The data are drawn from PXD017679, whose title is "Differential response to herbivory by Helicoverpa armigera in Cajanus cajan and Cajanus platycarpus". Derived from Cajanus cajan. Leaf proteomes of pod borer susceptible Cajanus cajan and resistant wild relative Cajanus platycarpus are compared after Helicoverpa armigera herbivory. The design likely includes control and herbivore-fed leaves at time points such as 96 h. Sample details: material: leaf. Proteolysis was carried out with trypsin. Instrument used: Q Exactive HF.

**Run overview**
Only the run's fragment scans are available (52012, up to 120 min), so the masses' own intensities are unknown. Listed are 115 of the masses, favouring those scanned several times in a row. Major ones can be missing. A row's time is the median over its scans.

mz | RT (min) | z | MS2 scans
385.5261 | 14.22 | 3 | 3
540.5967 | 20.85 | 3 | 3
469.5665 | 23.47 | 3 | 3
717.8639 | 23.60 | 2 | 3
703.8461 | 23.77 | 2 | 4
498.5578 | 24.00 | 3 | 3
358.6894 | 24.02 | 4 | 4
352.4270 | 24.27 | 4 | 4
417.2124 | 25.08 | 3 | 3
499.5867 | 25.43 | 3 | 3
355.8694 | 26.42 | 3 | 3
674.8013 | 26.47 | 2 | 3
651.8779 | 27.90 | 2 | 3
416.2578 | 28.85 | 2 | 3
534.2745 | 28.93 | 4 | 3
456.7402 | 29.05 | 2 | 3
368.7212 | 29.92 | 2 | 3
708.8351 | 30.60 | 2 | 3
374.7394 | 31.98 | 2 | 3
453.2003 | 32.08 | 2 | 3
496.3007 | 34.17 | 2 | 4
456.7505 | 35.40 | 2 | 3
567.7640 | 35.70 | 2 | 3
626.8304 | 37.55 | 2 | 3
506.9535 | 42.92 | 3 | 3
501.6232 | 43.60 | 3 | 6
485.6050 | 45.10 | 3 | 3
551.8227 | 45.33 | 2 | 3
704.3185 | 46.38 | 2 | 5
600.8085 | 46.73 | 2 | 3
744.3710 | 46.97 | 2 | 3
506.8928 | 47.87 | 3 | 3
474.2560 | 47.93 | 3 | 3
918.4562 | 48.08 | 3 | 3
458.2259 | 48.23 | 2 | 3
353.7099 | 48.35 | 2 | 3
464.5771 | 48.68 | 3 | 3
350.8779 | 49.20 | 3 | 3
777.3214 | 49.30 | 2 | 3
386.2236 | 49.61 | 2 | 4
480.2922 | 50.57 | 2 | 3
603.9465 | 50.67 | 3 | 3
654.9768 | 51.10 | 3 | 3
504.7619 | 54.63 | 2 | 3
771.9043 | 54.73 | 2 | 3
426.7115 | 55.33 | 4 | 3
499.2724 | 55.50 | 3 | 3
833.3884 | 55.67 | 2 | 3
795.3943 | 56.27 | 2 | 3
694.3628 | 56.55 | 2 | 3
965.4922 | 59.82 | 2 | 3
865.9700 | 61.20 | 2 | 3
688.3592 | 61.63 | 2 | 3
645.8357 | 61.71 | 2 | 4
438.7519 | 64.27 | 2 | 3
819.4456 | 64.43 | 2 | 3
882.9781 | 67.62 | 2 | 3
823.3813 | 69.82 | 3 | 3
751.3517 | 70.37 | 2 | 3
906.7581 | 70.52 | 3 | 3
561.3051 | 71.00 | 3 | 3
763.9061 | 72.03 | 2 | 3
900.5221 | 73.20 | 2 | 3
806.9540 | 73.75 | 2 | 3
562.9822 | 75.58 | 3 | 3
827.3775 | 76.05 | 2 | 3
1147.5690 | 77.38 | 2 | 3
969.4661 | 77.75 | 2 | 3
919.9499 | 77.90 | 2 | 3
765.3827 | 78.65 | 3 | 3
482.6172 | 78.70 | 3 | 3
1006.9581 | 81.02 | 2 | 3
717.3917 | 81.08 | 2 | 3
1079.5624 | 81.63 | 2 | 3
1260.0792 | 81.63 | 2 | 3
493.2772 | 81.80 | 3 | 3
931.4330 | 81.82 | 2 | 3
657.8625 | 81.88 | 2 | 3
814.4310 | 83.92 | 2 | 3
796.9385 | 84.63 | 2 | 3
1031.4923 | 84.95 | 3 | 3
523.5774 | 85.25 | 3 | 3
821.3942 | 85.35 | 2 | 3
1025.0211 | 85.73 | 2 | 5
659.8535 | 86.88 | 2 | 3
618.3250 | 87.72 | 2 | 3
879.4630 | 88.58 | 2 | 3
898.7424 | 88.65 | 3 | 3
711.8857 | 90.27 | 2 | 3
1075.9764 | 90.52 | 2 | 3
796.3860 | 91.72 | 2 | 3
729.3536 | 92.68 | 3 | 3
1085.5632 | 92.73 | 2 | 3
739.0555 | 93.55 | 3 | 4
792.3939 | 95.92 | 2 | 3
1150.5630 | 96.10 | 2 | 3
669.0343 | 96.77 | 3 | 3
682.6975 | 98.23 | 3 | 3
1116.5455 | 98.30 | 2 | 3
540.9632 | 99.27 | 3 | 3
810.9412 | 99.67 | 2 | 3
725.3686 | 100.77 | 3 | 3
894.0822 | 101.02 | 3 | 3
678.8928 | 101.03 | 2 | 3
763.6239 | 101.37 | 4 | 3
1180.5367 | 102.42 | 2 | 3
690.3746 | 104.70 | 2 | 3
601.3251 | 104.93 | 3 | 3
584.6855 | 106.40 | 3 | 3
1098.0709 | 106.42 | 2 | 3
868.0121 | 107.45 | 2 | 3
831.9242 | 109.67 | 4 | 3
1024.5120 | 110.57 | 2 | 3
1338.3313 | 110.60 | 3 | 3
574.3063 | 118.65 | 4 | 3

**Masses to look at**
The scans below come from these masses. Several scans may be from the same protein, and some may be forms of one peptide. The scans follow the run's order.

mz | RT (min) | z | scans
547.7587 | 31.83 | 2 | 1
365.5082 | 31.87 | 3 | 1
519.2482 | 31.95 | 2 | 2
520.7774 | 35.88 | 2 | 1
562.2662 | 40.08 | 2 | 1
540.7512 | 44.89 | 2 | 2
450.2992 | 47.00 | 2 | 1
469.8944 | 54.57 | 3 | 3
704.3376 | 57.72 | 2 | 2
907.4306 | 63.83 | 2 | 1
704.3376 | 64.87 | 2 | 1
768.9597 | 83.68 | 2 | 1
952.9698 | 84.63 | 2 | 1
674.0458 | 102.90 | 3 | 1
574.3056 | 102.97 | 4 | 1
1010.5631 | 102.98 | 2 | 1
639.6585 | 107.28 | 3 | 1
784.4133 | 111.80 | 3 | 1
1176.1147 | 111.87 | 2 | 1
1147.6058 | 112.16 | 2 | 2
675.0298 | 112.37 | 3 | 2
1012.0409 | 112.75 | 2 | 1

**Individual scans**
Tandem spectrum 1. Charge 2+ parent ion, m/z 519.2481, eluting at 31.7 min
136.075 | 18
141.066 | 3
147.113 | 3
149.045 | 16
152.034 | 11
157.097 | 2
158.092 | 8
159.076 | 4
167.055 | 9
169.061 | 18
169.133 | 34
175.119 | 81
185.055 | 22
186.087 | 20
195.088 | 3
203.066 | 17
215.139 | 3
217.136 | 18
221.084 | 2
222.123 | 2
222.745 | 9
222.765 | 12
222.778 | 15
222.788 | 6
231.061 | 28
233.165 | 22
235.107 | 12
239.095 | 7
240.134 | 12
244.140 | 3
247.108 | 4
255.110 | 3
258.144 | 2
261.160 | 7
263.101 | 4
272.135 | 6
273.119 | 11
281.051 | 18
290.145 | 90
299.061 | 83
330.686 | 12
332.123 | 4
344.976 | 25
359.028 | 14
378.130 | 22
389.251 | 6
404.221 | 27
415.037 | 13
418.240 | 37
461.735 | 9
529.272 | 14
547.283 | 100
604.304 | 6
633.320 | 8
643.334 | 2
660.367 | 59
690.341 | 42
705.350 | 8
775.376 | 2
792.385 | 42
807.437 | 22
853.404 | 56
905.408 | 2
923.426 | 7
Fragment assignments:
  175.12 y(1) +R
  290.15 y(2) +D
  418.24 y(3) +K
  547.28 y(4) +E
  660.37 y(5) +I
  330.69 y(5)(2+)
  807.44 y(6) +F
  404.22 y(6)(2+)
  461.74 y(7)(2+) +D
  231.06 b(2) +DD
  378.13 b(3) +F
  158.09 y(1)-NH3
  272.14 y(2)-H2O
  273.12 y(2)-NH3
  529.27 y(4)-H2O
  643.33 y(5)-NH3
  203.07 a(2)
  233.17 int(FI-CO)
  235.11 int(DF-CO)
  240.13 int(EK-H2O)
  258.14 int(EK)
  261.16 int(FI)
  263.10 int(DF)
Peptide call: DDFIEKDR (prob. 99%)
Protein: a variant or close relative of Ribulose bisphosphate carboxylase large chain (rbcL, O63094)

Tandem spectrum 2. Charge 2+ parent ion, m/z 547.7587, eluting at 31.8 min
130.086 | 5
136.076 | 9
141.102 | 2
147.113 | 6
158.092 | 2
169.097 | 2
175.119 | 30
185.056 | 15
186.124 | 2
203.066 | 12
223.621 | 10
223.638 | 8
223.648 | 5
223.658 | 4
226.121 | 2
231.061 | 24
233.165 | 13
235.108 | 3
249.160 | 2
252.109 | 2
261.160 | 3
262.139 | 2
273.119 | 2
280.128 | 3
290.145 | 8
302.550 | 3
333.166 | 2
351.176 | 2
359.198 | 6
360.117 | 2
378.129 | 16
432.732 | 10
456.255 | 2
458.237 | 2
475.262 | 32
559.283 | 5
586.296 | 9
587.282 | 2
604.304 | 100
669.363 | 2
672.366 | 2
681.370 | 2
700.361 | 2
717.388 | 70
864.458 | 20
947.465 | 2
Relative to scan 1, the neutral mass is about 57.02 Da heavier. The peaks in common include that scan's b(2), b(3), y(1) and y(2). Shifted by that mass, divided by the ion's charge: that scan's y(3) to 475.26, y(4) to 604.30, y(5) to 717.39, y(5)(2+) to 359.20, y(6) to 864.46.
Fragment assignments:
  175.12 y(1) +R
  290.15 y(2) +D
  475.26 y(3) +K[+57.0215]
  604.30 y(4) +E
  717.39 y(5) +I
  359.20 y(5)(2+)
  864.46 y(6) +F
  432.73 y(6)(2+)
  231.06 b(2) +DD
  378.13 b(3) +F
  158.09 y(1)-NH3
  273.12 y(2)-NH3
  458.24 y(3)-NH3
  586.30 y(4)-H2O
  587.28 y(4)-NH3
  700.36 y(5)-NH3
  360.12 b(3)-H2O
  203.07 a(2)
  233.17 int(FI-CO)
  261.16 int(FI)
Peptide call: DDFIEK[+57.0215]DR (prob. 75%)
Protein: a variant or close relative of Ribulose bisphosphate carboxylase large chain (rbcL, O63094), if the peptide is right

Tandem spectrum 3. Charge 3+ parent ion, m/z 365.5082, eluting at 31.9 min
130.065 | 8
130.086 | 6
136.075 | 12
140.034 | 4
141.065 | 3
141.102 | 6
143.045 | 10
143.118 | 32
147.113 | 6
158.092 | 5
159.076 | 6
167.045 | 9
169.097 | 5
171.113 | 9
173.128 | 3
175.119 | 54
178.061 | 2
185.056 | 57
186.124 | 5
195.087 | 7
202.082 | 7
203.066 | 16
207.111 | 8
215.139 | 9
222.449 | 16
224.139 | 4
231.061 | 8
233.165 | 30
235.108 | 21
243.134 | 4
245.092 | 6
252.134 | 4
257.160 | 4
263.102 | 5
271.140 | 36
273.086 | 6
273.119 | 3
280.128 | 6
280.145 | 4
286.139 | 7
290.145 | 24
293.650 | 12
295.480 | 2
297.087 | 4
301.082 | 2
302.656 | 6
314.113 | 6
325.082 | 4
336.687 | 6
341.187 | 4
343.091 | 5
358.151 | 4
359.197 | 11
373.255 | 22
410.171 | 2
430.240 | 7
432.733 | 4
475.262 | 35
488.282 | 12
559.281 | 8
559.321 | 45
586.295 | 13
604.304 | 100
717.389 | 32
Relative to scan 1, this peptide measures about 57.02 Da heavier. Shared peaks include that scan's b(2), y(1) and y(2). Moved by the same mass, divided by the ion's charge: scan 1's y(3) to 475.26, y(4) to 604.30, y(5) to 717.39, y(5)(2+) to 359.20, y(6)(2+) to 432.73.
Fragment assignments:
  175.12 y(1) +R
  290.15 y(2) +D
  475.26 y(3) +K[+57.0215]
  604.30 y(4) +E
  302.66 y(4)(2+)
  717.39 y(5) +I
  359.20 y(5)(2+)
  432.73 y(6)(2+) +F
  231.06 b(2) +DD
  158.09 y(1)-NH3
  273.12 y(2)-NH3
  586.30 y(4)-H2O
  293.65 y(4)-H2O(2+)
  203.07 a(2)
Peptide call: DDFIEK[+57.0215]DR (prob. 75%)
Protein: a variant or close relative of Ribulose bisphosphate carboxylase large chain (rbcL, O63094), if the peptide is right

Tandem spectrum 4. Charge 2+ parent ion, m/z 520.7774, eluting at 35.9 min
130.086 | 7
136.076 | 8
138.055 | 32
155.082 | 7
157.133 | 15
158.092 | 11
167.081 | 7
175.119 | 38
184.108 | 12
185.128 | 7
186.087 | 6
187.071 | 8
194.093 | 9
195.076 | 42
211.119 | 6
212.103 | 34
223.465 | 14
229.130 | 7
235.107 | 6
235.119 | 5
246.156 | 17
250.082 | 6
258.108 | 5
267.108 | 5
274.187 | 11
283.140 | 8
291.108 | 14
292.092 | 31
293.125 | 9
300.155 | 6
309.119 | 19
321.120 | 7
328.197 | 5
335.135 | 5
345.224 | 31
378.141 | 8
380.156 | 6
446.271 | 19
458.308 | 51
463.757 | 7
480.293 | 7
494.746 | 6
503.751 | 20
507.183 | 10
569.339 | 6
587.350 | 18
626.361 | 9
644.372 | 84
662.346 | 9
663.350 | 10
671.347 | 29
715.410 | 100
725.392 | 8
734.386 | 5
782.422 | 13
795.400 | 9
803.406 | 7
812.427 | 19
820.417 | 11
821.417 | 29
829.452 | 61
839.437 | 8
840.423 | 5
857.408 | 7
Fragment assignments:
  175.12 y(1) +R
  246.16 y(2) +A
  345.22 y(3) +V
  458.31 y(4) +I
  587.35 y(5) +E
  644.37 y(6) +G
  715.41 y(7) +A
  829.45 y(8) +N
  463.76 y(9)(2+) +P
  212.10 b(2) +NP
  795.40 b(8)
  158.09 y(1)-NH3
  229.13 y(2)-NH3
  328.20 y(3)-NH3
  569.34 y(5)-H2O
  626.36 y(6)-H2O
  812.43 y(8)-NH3
  194.09 b(2)-H2O
  195.08 b(2)-NH3
  309.12 b(3)-NH3
  380.16 b(4)-NH3
  184.11 a(2)
  186.09 int(NA)
  187.07 int(GE)
  258.11 int(AGE)
  283.14 int(PNA)
  300.16 int(GEI)
Peptide call: NPNAGEIVAR (prob. 99%)
Protein: PDZ domain-containing protein (KK1_037839, A0A151REG7)

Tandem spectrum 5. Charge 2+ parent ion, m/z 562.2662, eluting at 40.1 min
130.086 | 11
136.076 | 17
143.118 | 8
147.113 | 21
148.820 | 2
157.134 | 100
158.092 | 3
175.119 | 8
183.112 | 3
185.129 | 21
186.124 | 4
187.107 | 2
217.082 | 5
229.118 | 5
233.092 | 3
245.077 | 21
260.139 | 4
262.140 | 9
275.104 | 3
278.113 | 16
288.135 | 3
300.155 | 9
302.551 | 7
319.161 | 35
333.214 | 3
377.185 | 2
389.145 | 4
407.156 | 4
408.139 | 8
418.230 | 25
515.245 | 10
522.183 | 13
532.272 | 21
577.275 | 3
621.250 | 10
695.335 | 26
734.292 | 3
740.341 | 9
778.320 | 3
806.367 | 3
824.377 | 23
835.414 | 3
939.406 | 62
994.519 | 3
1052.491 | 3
Fragment assignments:
  147.11 y(1) +K
  262.14 y(2) +D
  319.16 y(3) +G
  418.23 y(4) +V
  532.27 y(5) +N
  695.34 y(6) +Y
  824.38 y(7) +E
  939.41 y(8) +D
  1052.49 y(9) +L
  185.13 b(2) +AL
  300.16 b(3) +D
  130.09 y(1)-NH3
  515.25 y(5)-NH3
  806.37 y(7)-H2O
  157.13 a(2)
  217.08 int(DE-CO)
  229.12 int(LD)
  245.08 int(DE)
  278.11 int(YN)
  377.19 int(YNV)
  389.15 int(EYN-H2O)
  407.16 int(EYN)
  408.14 int(DEY)
  522.18 int(DEYN)
  136.08 imm(Y)
Peptide call: ALDEYNVGDK (prob. 99%)
Protein: PDZ domain-containing protein (KK1_037839, A0A151REG7)

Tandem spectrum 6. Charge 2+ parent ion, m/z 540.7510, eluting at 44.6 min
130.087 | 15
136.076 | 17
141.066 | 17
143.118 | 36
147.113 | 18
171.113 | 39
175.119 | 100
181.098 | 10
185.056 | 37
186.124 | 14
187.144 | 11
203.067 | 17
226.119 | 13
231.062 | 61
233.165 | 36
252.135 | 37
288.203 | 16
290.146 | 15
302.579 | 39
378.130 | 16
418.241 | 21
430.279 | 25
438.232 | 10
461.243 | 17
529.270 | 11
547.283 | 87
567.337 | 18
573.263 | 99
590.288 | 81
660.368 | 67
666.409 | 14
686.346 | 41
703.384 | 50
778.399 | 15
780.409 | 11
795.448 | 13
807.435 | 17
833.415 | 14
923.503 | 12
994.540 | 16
Compared with scan 1, the neutral mass is about 43.01 Da heavier. Shared peaks include scan 1's b(2), b(3), y(1) and y(2). Shifted by that mass: scan 1's y(3) to 461.24, y(4) to 590.29, y(5) to 703.38.
Fragment assignments:
  175.12 y(1) +R
  290.15 y(2) +D
  461.24 y(3) +K[+43.0058]
  590.29 y(4) +E
  703.38 y(5) +I
  231.06 b(2) +DD
  378.13 b(3) +F
  573.26 y(4)-NH3
  686.35 y(5)-NH3
  833.42 y(6)-NH3
  203.07 a(2)
Peptide call: DDFIEK[+43.0058]DR (prob. 85%)
Protein: a variant or close relative of Ribulose bisphosphate carboxylase large chain (rbcL, O63094)

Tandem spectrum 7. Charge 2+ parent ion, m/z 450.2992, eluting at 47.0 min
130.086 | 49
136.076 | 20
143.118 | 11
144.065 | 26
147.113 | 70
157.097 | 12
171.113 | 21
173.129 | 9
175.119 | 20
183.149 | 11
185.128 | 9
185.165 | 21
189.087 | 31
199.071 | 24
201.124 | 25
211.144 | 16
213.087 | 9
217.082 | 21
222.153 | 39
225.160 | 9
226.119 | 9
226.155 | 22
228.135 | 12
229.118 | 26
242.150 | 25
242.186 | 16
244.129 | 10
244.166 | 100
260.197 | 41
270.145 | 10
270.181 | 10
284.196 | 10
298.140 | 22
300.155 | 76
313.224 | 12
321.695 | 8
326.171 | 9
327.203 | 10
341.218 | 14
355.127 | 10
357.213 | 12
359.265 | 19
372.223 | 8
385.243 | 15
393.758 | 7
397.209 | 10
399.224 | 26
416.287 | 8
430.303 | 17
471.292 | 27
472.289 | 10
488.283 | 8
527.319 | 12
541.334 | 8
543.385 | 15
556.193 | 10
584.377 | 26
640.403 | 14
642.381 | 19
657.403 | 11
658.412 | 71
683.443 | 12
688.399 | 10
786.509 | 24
Fragment assignments:
  147.11 y(1) +K
  260.20 y(2) +L
  359.27 y(3) +V
  430.30 y(4) +A
  543.39 y(5) +L
  658.41 y(6) +D
  786.51 y(7) +K
  393.76 y(7)(2+)
  242.19 b(2) +LK
  357.21 b(3) +D
  541.33 b(5) +LA
  640.40 b(6) +V
  130.09 y(1)-NH3
  385.24 y(7)-NH3(2+)
  225.16 b(2)-NH3
  284.20 int(LAV)
  300.16 int(DLA)
  399.22 int(DLAV)
Peptide call: LKDLAVLK (prob. 99%)
Protein: PDZ domain-containing protein (KK1_037839, A0A151REG7)

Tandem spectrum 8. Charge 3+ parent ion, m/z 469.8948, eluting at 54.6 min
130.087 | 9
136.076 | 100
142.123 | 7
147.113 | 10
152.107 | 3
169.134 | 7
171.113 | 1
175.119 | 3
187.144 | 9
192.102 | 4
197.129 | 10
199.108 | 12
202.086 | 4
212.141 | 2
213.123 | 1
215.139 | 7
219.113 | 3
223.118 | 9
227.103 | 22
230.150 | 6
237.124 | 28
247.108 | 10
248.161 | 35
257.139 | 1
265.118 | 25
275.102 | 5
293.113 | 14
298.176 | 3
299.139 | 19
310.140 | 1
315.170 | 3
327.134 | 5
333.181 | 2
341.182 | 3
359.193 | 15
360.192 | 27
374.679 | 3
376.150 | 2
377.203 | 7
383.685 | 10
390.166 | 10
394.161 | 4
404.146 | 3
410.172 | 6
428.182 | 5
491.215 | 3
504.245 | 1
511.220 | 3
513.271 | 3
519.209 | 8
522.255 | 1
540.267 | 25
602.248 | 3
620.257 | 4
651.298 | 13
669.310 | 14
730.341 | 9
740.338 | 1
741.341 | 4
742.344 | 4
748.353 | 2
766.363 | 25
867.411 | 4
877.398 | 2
Fragment assignments: no assignments
Peptide call: none found

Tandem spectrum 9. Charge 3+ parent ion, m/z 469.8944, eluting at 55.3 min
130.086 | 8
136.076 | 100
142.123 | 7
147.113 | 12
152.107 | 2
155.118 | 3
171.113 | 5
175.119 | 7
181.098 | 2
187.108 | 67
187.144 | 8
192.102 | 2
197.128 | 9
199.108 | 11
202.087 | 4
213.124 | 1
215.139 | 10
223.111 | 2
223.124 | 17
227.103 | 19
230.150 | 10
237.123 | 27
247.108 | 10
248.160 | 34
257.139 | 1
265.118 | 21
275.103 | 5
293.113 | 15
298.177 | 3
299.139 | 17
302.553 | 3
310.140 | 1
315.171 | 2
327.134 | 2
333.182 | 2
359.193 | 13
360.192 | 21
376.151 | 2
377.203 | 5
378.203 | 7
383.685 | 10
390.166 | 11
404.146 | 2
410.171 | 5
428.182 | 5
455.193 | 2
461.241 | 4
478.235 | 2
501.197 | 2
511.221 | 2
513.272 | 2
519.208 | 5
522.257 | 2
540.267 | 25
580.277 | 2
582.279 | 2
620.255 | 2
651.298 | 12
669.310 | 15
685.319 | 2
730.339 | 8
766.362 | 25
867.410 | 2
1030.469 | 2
Fragment assignments: no assignments
Peptide call: unidentified

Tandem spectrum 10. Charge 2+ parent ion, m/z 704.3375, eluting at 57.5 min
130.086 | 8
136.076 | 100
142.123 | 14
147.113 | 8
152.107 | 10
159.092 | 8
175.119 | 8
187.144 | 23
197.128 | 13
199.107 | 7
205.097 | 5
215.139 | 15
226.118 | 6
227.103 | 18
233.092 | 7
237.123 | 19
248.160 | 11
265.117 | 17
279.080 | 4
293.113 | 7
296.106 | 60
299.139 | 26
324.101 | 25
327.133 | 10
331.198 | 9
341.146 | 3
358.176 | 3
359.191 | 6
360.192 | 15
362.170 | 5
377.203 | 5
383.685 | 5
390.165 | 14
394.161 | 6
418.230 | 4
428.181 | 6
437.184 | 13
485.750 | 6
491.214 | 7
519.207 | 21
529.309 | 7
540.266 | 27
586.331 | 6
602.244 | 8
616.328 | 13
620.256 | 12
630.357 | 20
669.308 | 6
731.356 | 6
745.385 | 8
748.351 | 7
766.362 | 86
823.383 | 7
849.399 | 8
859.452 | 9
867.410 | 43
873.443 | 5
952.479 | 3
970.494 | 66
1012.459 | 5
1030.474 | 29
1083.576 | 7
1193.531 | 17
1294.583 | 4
Fragment assignments: no assignments
Peptide call: unknown

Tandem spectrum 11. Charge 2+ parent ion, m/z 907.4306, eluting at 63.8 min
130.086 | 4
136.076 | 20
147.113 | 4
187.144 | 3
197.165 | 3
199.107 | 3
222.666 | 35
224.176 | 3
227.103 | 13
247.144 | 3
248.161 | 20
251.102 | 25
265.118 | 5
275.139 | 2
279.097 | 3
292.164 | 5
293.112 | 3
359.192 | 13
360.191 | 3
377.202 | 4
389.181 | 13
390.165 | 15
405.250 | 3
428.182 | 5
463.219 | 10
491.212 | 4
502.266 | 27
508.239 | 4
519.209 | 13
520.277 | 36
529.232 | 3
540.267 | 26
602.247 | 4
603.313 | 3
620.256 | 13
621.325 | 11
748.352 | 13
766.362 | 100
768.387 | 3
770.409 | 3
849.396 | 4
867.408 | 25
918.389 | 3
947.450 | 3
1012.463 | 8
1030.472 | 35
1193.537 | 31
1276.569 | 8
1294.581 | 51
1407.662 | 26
Fragment assignments: no assignments
Peptide call: unassigned

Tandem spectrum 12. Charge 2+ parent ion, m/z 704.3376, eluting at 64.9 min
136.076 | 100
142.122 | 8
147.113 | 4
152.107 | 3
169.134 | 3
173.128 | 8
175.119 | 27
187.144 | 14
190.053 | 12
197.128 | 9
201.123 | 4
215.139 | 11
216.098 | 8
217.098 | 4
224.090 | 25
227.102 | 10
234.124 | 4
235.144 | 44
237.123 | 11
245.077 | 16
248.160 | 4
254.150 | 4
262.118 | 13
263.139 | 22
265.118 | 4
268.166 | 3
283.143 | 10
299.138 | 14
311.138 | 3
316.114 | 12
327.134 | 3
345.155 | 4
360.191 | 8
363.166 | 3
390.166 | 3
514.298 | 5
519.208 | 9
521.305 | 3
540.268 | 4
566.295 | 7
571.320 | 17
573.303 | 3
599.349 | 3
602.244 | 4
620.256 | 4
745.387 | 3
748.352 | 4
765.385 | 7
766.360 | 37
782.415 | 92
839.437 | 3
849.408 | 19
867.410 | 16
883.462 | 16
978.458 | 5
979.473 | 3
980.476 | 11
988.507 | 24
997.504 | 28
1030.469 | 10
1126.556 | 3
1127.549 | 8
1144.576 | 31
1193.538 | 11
Fragment assignments: no assignments
Peptide call: unknown

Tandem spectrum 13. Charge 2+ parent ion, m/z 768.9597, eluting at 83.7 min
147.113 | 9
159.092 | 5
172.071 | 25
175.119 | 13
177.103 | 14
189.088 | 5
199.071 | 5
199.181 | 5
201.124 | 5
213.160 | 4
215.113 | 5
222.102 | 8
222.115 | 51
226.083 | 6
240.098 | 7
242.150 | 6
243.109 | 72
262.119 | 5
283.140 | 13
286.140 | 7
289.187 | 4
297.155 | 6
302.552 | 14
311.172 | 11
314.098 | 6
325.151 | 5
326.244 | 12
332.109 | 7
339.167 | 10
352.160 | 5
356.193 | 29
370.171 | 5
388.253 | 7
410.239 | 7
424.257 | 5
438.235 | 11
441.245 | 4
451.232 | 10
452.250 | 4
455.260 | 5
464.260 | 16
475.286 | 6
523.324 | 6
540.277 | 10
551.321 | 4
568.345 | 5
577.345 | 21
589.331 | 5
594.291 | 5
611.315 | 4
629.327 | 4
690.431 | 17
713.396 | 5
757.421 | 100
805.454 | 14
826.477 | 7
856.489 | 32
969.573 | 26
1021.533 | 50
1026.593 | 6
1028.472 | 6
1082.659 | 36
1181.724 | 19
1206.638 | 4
Fragment assignments:
  147.11 y(1) +K
  289.19 y(3) +AA
  388.25 y(4) +V
  475.29 y(5) +S
  589.33 y(6) +N
  757.42 y(8) +PA
  856.49 y(9) +V
  969.57 y(10) +L
  1082.66 y(11) +L
  1181.72 y(12) +V
  172.07 b(2) +NG
  243.11 b(3) +A
  356.19 b(4) +L
  455.26 b(5) +V
  568.35 b(6) +L
  201.12 y(2)-NH3
  226.08 b(3)-NH3
  339.17 b(4)-NH3
  438.24 b(5)-NH3
  551.32 b(6)-NH3
  215.11 a(3)
  213.16 int(LV)
  242.15 int(GAL)
  283.14 int(PAN)
  326.24 int(LVL)
  370.17 int(PANS)
  540.28 int(PANSVA)
Peptide call: NGALVLLVPANSVAAK (prob. 99%)
Protein: PDZ domain-containing protein (KK1_037839, A0A151REG7)

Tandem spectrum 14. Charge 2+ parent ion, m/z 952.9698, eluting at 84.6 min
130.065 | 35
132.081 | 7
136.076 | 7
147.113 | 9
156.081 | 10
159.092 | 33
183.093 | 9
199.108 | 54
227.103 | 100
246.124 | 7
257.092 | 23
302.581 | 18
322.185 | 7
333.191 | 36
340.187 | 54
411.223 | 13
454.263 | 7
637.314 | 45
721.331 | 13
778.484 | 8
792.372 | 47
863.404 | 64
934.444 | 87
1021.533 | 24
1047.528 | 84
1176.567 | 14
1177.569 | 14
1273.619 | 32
Fragment assignments:
  147.11 y(1) +K
  333.19 y(2) +W
  721.33 y(5) +C[+57.0215]EV
  792.37 y(6) +A
  863.40 y(7) +A
  934.44 y(8) +A
  1047.53 y(9) +L
  1176.57 y(10) +E
  1273.62 y(11) +P
  637.31 y(11)(2+)
  199.11 int(PE-CO)
  227.10 int(PE)
  340.19 int(PEL)
  411.22 int(PELA)
  159.09 imm(W)
  1177.57 y(10)+i
Peptide call: AASKWSPELAAAC[+57.0215]EVWK isolated at M+1 (prob. 99%)
Protein: a variant or close relative of Ribulose bisphosphate carboxylase large chain (rbcL, O63094)

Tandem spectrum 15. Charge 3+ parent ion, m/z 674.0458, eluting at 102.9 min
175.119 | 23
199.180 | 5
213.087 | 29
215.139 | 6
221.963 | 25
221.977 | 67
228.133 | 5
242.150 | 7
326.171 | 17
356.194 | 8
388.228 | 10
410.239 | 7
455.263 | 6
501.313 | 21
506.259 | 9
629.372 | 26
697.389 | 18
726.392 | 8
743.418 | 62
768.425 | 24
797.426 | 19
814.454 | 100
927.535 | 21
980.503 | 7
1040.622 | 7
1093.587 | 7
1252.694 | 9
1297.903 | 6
Fragment assignments:
  175.12 y(1) +R
  388.23 y(3) +NV
  501.31 y(4) +L
  629.37 y(5) +Q
  743.42 y(6) +N
  814.45 y(7) +A
  927.54 y(8) +I
  1040.62 y(9) +L
  1252.69 y(11) +PD
  242.15 b(3) +AGL
  356.19 b(4) +N
  455.26 b(5) +V
  697.39 b(7) +EI
  768.43 b(8) +A
  980.50 b(10) +PD
  1093.59 b(11) +L
  726.39 y(6)-NH3
  797.43 y(7)-NH3
  213.09 int(PD)
  228.13 int(LN)
  326.17 int(PDL)
Peptide call: AGLNVEIAPDLIANQLNVR (prob. 99%)
Protein: PDZ domain-containing protein (KK1_037839, A0A151REG7)

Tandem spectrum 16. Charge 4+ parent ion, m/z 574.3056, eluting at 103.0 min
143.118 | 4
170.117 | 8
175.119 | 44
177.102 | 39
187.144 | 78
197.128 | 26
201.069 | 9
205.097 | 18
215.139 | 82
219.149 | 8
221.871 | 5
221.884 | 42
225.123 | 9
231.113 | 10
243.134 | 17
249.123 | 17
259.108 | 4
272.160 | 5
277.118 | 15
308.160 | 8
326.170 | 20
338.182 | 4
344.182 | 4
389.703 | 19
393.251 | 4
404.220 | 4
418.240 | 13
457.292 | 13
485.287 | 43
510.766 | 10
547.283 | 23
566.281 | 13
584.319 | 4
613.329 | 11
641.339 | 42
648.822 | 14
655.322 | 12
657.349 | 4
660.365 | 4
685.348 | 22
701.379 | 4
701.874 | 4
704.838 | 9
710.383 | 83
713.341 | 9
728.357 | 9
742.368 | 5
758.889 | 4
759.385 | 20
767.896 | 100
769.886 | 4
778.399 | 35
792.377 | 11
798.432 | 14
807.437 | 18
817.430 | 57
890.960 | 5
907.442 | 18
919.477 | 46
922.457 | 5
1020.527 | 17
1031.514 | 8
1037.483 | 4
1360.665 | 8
Compared with scan 1, the neutral mass is about 1256.71 Da heavier. Shared peaks include that scan's y(1), y(3), y(4), y(5), y(6) and y(6)(2+).
Fragment assignments:
  175.12 y(1) +R
  418.24 y(3) +KD
  547.28 y(4) +E
  660.37 y(5) +I
  807.44 y(6) +F
  404.22 y(6)(2+)
  922.46 y(7) +D
  308.16 y(7)(3+)
  1037.48 y(8) +D
  710.38 y(11)(2+) +LLR
  767.90 y(12)(2+) +D
  817.43 y(13)(2+) +V
  890.96 y(14)(2+) +F
  919.48 y(15)(2+) +G
  243.13 b(2) +EI
  344.18 b(3) +T
  701.38 y(11)-H2O(2+)
  701.87 y(11)-NH3(2+)
  758.89 y(12)-H2O(2+)
  759.39 y(12)-NH3(2+)
  225.12 b(2)-H2O
  326.17 b(3)-H2O
  215.14 a(2)
  177.10 int(GF-CO)
  205.10 int(GF)
  272.16 int(TLG)
Peptide call: EITLGFVDLLRDDFIEKDR (prob. 99%)
Protein: a variant or close relative of Ribulose bisphosphate carboxylase large chain (rbcL, O63094)

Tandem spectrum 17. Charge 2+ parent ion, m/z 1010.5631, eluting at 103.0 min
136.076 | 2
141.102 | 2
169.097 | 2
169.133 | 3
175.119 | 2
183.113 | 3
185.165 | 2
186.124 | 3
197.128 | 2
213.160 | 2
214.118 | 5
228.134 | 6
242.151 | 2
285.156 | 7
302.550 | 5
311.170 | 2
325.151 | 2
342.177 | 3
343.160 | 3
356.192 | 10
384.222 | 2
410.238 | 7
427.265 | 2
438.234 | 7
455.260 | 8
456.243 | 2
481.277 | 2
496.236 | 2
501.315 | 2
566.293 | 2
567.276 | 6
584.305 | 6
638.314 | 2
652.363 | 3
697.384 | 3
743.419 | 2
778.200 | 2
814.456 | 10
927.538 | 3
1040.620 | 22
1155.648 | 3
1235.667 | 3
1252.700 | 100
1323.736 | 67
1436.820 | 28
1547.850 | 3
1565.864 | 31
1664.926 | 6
The same neutral mass as scan 15, at another charge and at about the same time. Recurring here: scan 15's b(7), y(1), y(4), y(6), y(7), y(8), y(9) and y(11).
Fragment assignments:
  175.12 y(1) +R
  501.32 y(4) +LNV
  743.42 y(6) +NQ
  814.46 y(7) +A
  927.54 y(8) +I
  1040.62 y(9) +L
  1155.65 y(10) +D
  1252.70 y(11) +P
  1323.74 y(12) +A
  1436.82 y(13) +I
  1565.86 y(14) +E
  1664.93 y(15) +V
  242.15 b(3) +AGL
  356.19 b(4) +N
  455.26 b(5) +V
  584.31 b(6) +E
  697.38 b(7) +I
  1235.67 y(11)-NH3
  1547.85 y(14)-H2O
  438.23 b(5)-NH3
  566.29 b(6)-H2O
  567.28 b(6)-NH3
  427.27 a(5)
  141.10 int(AP-CO)
  169.10 int(AP)
  186.12 int(NV-CO)
  214.12 int(NV)
  228.13 int(LN)
  285.16 int(GLN)
  325.15 int(NVE-H2O)
  343.16 int(NVE)
  384.22 int(GLNV)
  456.24 int(LNVE)
Peptide call: AGLNVEIAPDLIANQLNVR (prob. 99%)
Protein: PDZ domain-containing protein (KK1_037839, A0A151REG7)

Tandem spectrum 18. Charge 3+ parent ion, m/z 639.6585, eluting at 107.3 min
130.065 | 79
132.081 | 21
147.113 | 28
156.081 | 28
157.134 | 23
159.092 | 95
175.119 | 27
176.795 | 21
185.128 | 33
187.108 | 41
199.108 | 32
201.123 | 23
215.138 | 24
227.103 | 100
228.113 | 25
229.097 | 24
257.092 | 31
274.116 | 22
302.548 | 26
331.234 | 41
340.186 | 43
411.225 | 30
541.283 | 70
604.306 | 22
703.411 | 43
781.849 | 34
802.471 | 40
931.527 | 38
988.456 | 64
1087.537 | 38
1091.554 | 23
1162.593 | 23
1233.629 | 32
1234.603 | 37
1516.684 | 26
Fragment assignments:
  147.11 y(1) +K
  703.41 y(5)
  802.47 y(6) +V
  931.53 y(7) +E
  1091.55 y(8) +C[+57.0215]
  1162.59 y(9) +A
  1233.63 y(10) +A
  274.12 b(2) +WS
  340.19 int(PEL)
  411.23 int(PELA)
  159.09 imm(W)
Peptide call: WSPELAAAC[+57.0215]EVWKEIK (prob. 99%)
Protein: a variant or close relative of Ribulose bisphosphate carboxylase large chain (rbcL, O63094)

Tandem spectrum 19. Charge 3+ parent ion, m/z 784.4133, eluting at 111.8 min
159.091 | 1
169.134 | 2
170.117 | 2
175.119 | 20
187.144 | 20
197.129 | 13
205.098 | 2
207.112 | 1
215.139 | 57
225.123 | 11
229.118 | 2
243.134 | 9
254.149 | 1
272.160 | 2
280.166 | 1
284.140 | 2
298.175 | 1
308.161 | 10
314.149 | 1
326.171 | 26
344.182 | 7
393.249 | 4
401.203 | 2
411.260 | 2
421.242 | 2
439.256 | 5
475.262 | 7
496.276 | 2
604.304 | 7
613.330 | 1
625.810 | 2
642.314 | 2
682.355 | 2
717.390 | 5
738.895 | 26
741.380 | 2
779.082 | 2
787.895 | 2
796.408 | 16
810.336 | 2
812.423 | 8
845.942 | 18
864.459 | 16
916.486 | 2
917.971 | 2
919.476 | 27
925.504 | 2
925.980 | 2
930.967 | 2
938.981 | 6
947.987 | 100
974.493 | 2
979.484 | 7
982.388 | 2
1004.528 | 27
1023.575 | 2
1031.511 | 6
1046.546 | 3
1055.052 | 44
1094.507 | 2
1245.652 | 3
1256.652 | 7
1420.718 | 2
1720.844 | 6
Relative to scan 16, this peptide measures about 57.02 Da heavier. The peaks in common include scan 16's b(2), b(3) and y(1). Moved by the same mass: that scan's y(3) to 475.26, y(4) to 604.30, y(5) to 717.39, y(6) to 864.46, y(7) to 979.48.
Fragment assignments:
  175.12 y(1) +R
  475.26 y(3) +K[+57.0215]D
  604.30 y(4) +E
  717.39 y(5) +I
  864.46 y(6) +F
  979.48 y(7) +D
  1094.51 y(8) +D
  625.81 y(9)(2+) +R
  682.36 y(10)(2+) +L
  738.90 y(11)(2+) +L
  796.41 y(12)(2+) +D
  845.94 y(13)(2+) +V
  919.48 y(14)(2+) +F
  947.99 y(15)(2+) +G
  1004.53 y(16)(2+) +L
  1055.05 y(17)(2+) +T
  243.13 b(2) +EI
  344.18 b(3) +T
  938.98 b(16)(2+)
  787.90 y(12)-NH3(2+)
  1046.55 y(17)-NH3(2+)
  225.12 b(2)-H2O
  326.17 b(3)-H2O
  439.26 b(4)-H2O
  496.28 b(5)-H2O
  215.14 a(2)
  205.10 int(GF)
  229.12 int(DL)
  254.15 int(TLG-H2O)
  272.16 int(TLG)
Peptide call: EITLGFVDLLRDDFIEK[+57.0215]DR (prob. 70%)
Protein: a variant or close relative of Ribulose bisphosphate carboxylase large chain (rbcL, O63094), if the peptide is right

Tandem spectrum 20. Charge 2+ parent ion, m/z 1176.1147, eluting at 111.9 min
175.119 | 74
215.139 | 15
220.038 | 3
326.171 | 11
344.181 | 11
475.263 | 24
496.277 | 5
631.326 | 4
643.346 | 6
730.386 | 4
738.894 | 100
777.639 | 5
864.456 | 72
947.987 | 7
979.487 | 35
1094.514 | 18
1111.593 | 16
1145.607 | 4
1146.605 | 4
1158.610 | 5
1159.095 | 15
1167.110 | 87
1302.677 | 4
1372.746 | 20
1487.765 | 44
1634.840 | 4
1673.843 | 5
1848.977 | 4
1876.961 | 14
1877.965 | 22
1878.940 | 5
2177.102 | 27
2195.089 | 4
Compared with scan 16, the neutral mass is about 57.02 Da heavier. The peaks in common include that scan's b(3) and y(1). Shifted by that mass, divided by the ion's charge: that scan's y(3) to 475.26, y(6) to 864.46, y(7) to 979.49, y(8) to 1094.51, y(11)(2+) to 738.89.
Fragment assignments:
  175.12 y(1) +R
  475.26 y(3) +K[+57.0215]D
  864.46 y(6) +FIE
  979.49 y(7) +D
  1094.51 y(8) +D
  738.89 y(11)(2+) +LLR
  947.99 y(15)(2+)
  1111.59 y(18)(2+) +ITL
  344.18 b(3) +EIT
  1372.75 b(12)
  1487.77 b(13) +D
  1634.84 b(14) +F
  1876.96 b(16) +IE
  2177.10 b(18) +K[+57.0215]D
  730.39 y(11)-NH3(2+)
  1673.84 y(13)-NH3
  326.17 b(3)-H2O
  496.28 b(5)-H2O
  643.35 b(6)-H2O
  215.14 a(2)
  1848.98 a(16)
  1167.11 precursor-H2O(2+)
  1877.97 b(16)+i
Peptide call: EITLGFVDLLRDDFIEK[+57.0215]DR (prob. 70%)
Protein: a variant or close relative of Ribulose bisphosphate carboxylase large chain (rbcL, O63094), if the peptide is right

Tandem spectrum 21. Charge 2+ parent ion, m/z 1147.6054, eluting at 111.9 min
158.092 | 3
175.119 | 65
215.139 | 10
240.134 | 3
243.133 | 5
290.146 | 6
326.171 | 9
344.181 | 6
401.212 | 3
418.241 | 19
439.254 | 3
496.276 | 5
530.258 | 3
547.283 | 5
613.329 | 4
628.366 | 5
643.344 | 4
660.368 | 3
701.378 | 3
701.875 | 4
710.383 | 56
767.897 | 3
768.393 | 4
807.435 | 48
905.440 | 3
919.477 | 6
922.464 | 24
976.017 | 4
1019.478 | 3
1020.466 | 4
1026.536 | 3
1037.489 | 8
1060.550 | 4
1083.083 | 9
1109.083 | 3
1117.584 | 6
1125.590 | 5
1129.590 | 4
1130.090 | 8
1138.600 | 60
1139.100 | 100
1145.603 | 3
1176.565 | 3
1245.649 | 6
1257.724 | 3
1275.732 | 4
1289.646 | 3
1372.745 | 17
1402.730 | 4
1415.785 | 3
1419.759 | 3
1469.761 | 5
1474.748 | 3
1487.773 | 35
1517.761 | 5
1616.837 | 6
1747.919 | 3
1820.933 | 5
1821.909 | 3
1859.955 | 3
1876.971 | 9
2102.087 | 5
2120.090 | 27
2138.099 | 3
The same neutral mass as scan 16, in a different charge state, but 9 min later. Shared peaks include scan 16's y(4), y(5), y(6), y(7), y(8), y(11)(2+), y(12)(2+) and y(15)(2+).
Fragment assignments:
  175.12 y(1) +R
  290.15 y(2) +D
  418.24 y(3) +K
  547.28 y(4) +E
  660.37 y(5) +I
  807.44 y(6) +F
  922.46 y(7) +D
  1037.49 y(8) +D
  1419.76 y(11) +LLR
  710.38 y(11)(2+)
  767.90 y(12)(2+) +D
  919.48 y(15)(2+) +GFV
  976.02 y(16)(2+) +L
  1026.54 y(17)(2+) +T
  1083.08 y(18)(2+) +I
  243.13 b(2) +EI
  344.18 b(3) +T
  1257.72 b(11)
  1372.75 b(12) +D
  1487.77 b(13) +D
  1747.92 b(15) +FI
  1876.97 b(16) +E
  2120.09 b(18) +KD
  1060.55 b(18)(2+)
  158.09 y(1)-NH3
  401.21 y(3)-NH3
  530.26 y(4)-NH3
  905.44 y(7)-NH3
  1019.48 y(8)-H2O
  1020.47 y(8)-NH3
  1176.57 y(9)-NH3
  1289.65 y(10)-NH3
  1402.73 y(11)-NH3
  701.38 y(11)-H2O(2+)
  701.88 y(11)-NH3(2+)
  1517.76 y(12)-NH3
  326.17 b(3)-H2O
  439.25 b(4)-H2O
  496.28 b(5)-H2O
  643.34 b(6)-H2O
  1469.76 b(13)-H2O
  1616.84 b(14)-H2O
  1859.96 b(16)-NH3
  2102.09 b(18)-H2O
  215.14 a(2)
  1138.60 precursor-H2O(2+)
  1139.10 precursor-NH3(2+)
  768.39 y(12)(2+)+i
Peptide call: EITLGFVDLLRDDFIEKDR (prob. 99%)
Protein: a variant or close relative of Ribulose bisphosphate carboxylase large chain (rbcL, O63094)

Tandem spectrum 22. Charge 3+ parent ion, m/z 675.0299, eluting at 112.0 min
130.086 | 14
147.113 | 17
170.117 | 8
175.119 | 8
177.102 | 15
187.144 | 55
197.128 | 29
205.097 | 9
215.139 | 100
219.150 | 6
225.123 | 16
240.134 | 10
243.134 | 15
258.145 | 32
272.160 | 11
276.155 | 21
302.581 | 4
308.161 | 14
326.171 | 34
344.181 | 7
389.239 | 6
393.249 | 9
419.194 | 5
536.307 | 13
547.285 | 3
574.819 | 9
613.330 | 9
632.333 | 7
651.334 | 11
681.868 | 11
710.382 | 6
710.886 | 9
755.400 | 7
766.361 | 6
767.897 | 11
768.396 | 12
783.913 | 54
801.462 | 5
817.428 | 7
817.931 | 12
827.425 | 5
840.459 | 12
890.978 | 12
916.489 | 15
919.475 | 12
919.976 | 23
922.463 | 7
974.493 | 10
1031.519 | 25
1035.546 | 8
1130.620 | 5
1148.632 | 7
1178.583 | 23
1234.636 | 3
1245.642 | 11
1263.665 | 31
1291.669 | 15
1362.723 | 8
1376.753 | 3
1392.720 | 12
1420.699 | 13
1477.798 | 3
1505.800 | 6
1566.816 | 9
Relative to scan 16, this peptide measures about 271.13 Da lighter. The peaks in common include scan 16's b(2) and b(3). Shifted by that mass: that scan's y(3) to 147.11 (y(1) here), y(4) to 276.16 (y(2) here), y(5) to 389.24 (y(3) here), y(6) to 536.31 (y(4) here), y(7) to 651.33 (y(5) here).
Fragment assignments:
  147.11 y(1) +K
  276.16 y(2) +E
  389.24 y(3) +I
  536.31 y(4) +F
  651.33 y(5) +D
  326.17 y(5)(2+)
  766.36 y(6) +D
  922.46 y(7) +R
  1035.55 y(8) +L
  1148.63 y(9) +L
  574.82 y(9)(2+)
  1263.67 y(10) +D
  632.33 y(10)(2+)
  1362.72 y(11) +V
  681.87 y(11)(2+)
  755.40 y(12)(2+) +F
  1566.82 y(13) +G
  783.91 y(13)(2+)
  840.46 y(14)(2+) +L
  890.98 y(15)(2+) +T
  243.13 b(2) +EI
  344.18 b(3) +T
  817.93 b(14)(2+)
  130.09 y(1)-NH3
  258.15 y(2)-H2O
  1130.62 y(9)-H2O
  1245.64 y(10)-H2O
  225.12 b(2)-H2O
  215.14 a(2)
  177.10 int(GF-CO)
  205.10 int(GF)
  272.16 int(TLG)
  419.19 int(GFVD)
Peptide call: EITLGFVDLLRDDFIEK (prob. 99%)
Protein: a variant or close relative of Ribulose bisphosphate carboxylase large chain (rbcL, O63094)

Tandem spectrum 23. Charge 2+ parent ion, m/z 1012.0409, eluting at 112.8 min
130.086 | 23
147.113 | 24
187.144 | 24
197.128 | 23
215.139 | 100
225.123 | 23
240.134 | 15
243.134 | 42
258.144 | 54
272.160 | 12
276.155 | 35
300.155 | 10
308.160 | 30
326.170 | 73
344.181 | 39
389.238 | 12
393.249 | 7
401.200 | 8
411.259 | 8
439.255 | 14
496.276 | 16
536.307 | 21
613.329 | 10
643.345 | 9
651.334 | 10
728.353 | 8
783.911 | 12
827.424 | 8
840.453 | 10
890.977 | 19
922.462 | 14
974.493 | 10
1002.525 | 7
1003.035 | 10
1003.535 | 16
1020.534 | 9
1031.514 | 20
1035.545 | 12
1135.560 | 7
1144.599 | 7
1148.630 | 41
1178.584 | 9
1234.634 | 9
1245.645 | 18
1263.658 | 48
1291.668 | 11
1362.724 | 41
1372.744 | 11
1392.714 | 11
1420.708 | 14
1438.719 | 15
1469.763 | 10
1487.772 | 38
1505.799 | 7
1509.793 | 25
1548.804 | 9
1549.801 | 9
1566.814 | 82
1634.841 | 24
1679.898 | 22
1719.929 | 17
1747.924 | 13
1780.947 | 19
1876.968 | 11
Same neutral mass as scan 22, in a different charge state. Recurring here: that scan's y(8), y(9), y(10), y(11), y(13), y(13)(2+), y(14)(2+) and y(15)(2+).
Fragment assignments:
  147.11 y(1) +K
  276.16 y(2) +E
  389.24 y(3) +I
  536.31 y(4) +F
  651.33 y(5) +D
  922.46 y(7) +RD
  1035.55 y(8) +L
  1148.63 y(9) +L
  1263.66 y(10) +D
  1362.72 y(11) +V
  1509.79 y(12) +F
  1566.81 y(13) +G
  783.91 y(13)(2+)
  1679.90 y(14) +L
  840.45 y(14)(2+)
  1780.95 y(15) +T
  890.98 y(15)(2+)
  243.13 b(2) +EI
  344.18 b(3) +T
  1372.74 b(12)
  1487.77 b(13) +D
  1634.84 b(14) +F
  1747.92 b(15) +I
  1876.97 b(16) +E
  130.09 y(1)-NH3
  258.14 y(2)-H2O
  1245.65 y(10)-H2O
  1548.80 y(13)-H2O
  1549.80 y(13)-NH3
  225.12 b(2)-H2O
  326.17 b(3)-H2O
  439.26 b(4)-H2O
  496.28 b(5)-H2O
  643.35 b(6)-H2O
  1469.76 b(13)-H2O
  215.14 a(2)
  1719.93 a(15)
  1003.04 precursor-H2O(2+)
  1003.54 precursor-NH3(2+)
  272.16 int(TLG)
Peptide call: EITLGFVDLLRDDFIEK (prob. 99%)
Protein: a variant or close relative of Ribulose bisphosphate carboxylase large chain (rbcL, O63094)

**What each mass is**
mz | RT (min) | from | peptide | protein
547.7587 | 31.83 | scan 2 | DDFIEK[+57.0215]DR (uncertain) | a variant or close relative of rbcL, if the peptide is right
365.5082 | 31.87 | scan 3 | DDFIEK[+57.0215]DR (uncertain) | a variant or close relative of rbcL, if the peptide is right
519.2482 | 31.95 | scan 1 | DDFIEKDR | a variant or close relative of rbcL
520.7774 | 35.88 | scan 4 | NPNAGEIVAR | PDZ domain-containing protein (A0A151REG7)
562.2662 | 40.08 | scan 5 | ALDEYNVGDK | PDZ domain-containing protein (A0A151REG7)
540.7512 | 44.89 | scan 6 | DDFIEK[+43.0058]DR | a variant or close relative of rbcL
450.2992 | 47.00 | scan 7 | LKDLAVLK | PDZ domain-containing protein (A0A151REG7)
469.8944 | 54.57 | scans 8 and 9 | unknown | -
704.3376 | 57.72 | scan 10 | unknown | -
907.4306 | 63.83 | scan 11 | unknown | -
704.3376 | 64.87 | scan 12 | unknown | -
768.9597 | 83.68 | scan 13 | NGALVLLVPANSVAAK | PDZ domain-containing protein (A0A151REG7)
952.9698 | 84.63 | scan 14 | AASKWSPELAAAC[+57.0215]EVWK isolated at M+1 | a variant or close relative of rbcL
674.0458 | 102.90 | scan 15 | AGLNVEIAPDLIANQLNVR | PDZ domain-containing protein (A0A151REG7)
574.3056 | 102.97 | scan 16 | EITLGFVDLLRDDFIEKDR | a variant or close relative of rbcL
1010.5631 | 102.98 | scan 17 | AGLNVEIAPDLIANQLNVR | PDZ domain-containing protein (A0A151REG7)
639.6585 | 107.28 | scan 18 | WSPELAAAC[+57.0215]EVWKEIK | a variant or close relative of rbcL
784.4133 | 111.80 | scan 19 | EITLGFVDLLRDDFIEK[+57.0215]DR (uncertain) | a variant or close relative of rbcL, if the peptide is right
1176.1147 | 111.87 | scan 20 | EITLGFVDLLRDDFIEK[+57.0215]DR (uncertain) | a variant or close relative of rbcL, if the peptide is right
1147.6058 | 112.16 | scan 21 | EITLGFVDLLRDDFIEKDR | a variant or close relative of rbcL
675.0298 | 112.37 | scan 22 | EITLGFVDLLRDDFIEK | a variant or close relative of rbcL
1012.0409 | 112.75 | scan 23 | EITLGFVDLLRDDFIEK | a variant or close relative of rbcL

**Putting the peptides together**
- Scans 1, 6, 14, 16, 18, 21, 22 and 23: 5 peptides of Ribulose bisphosphate carboxylase large chain (rbcL, O63094) or of its close relatives. Scans 2, 3, 19 and 20 may belong here too.
- Scans 4, 5, 7, 13, 15 and 17: 5 peptides of PDZ domain-containing protein (KK1_037839, A0A151REG7). These scans cover residues 197-206, 229-236, 242-276 and 313-322 of its 345 residues.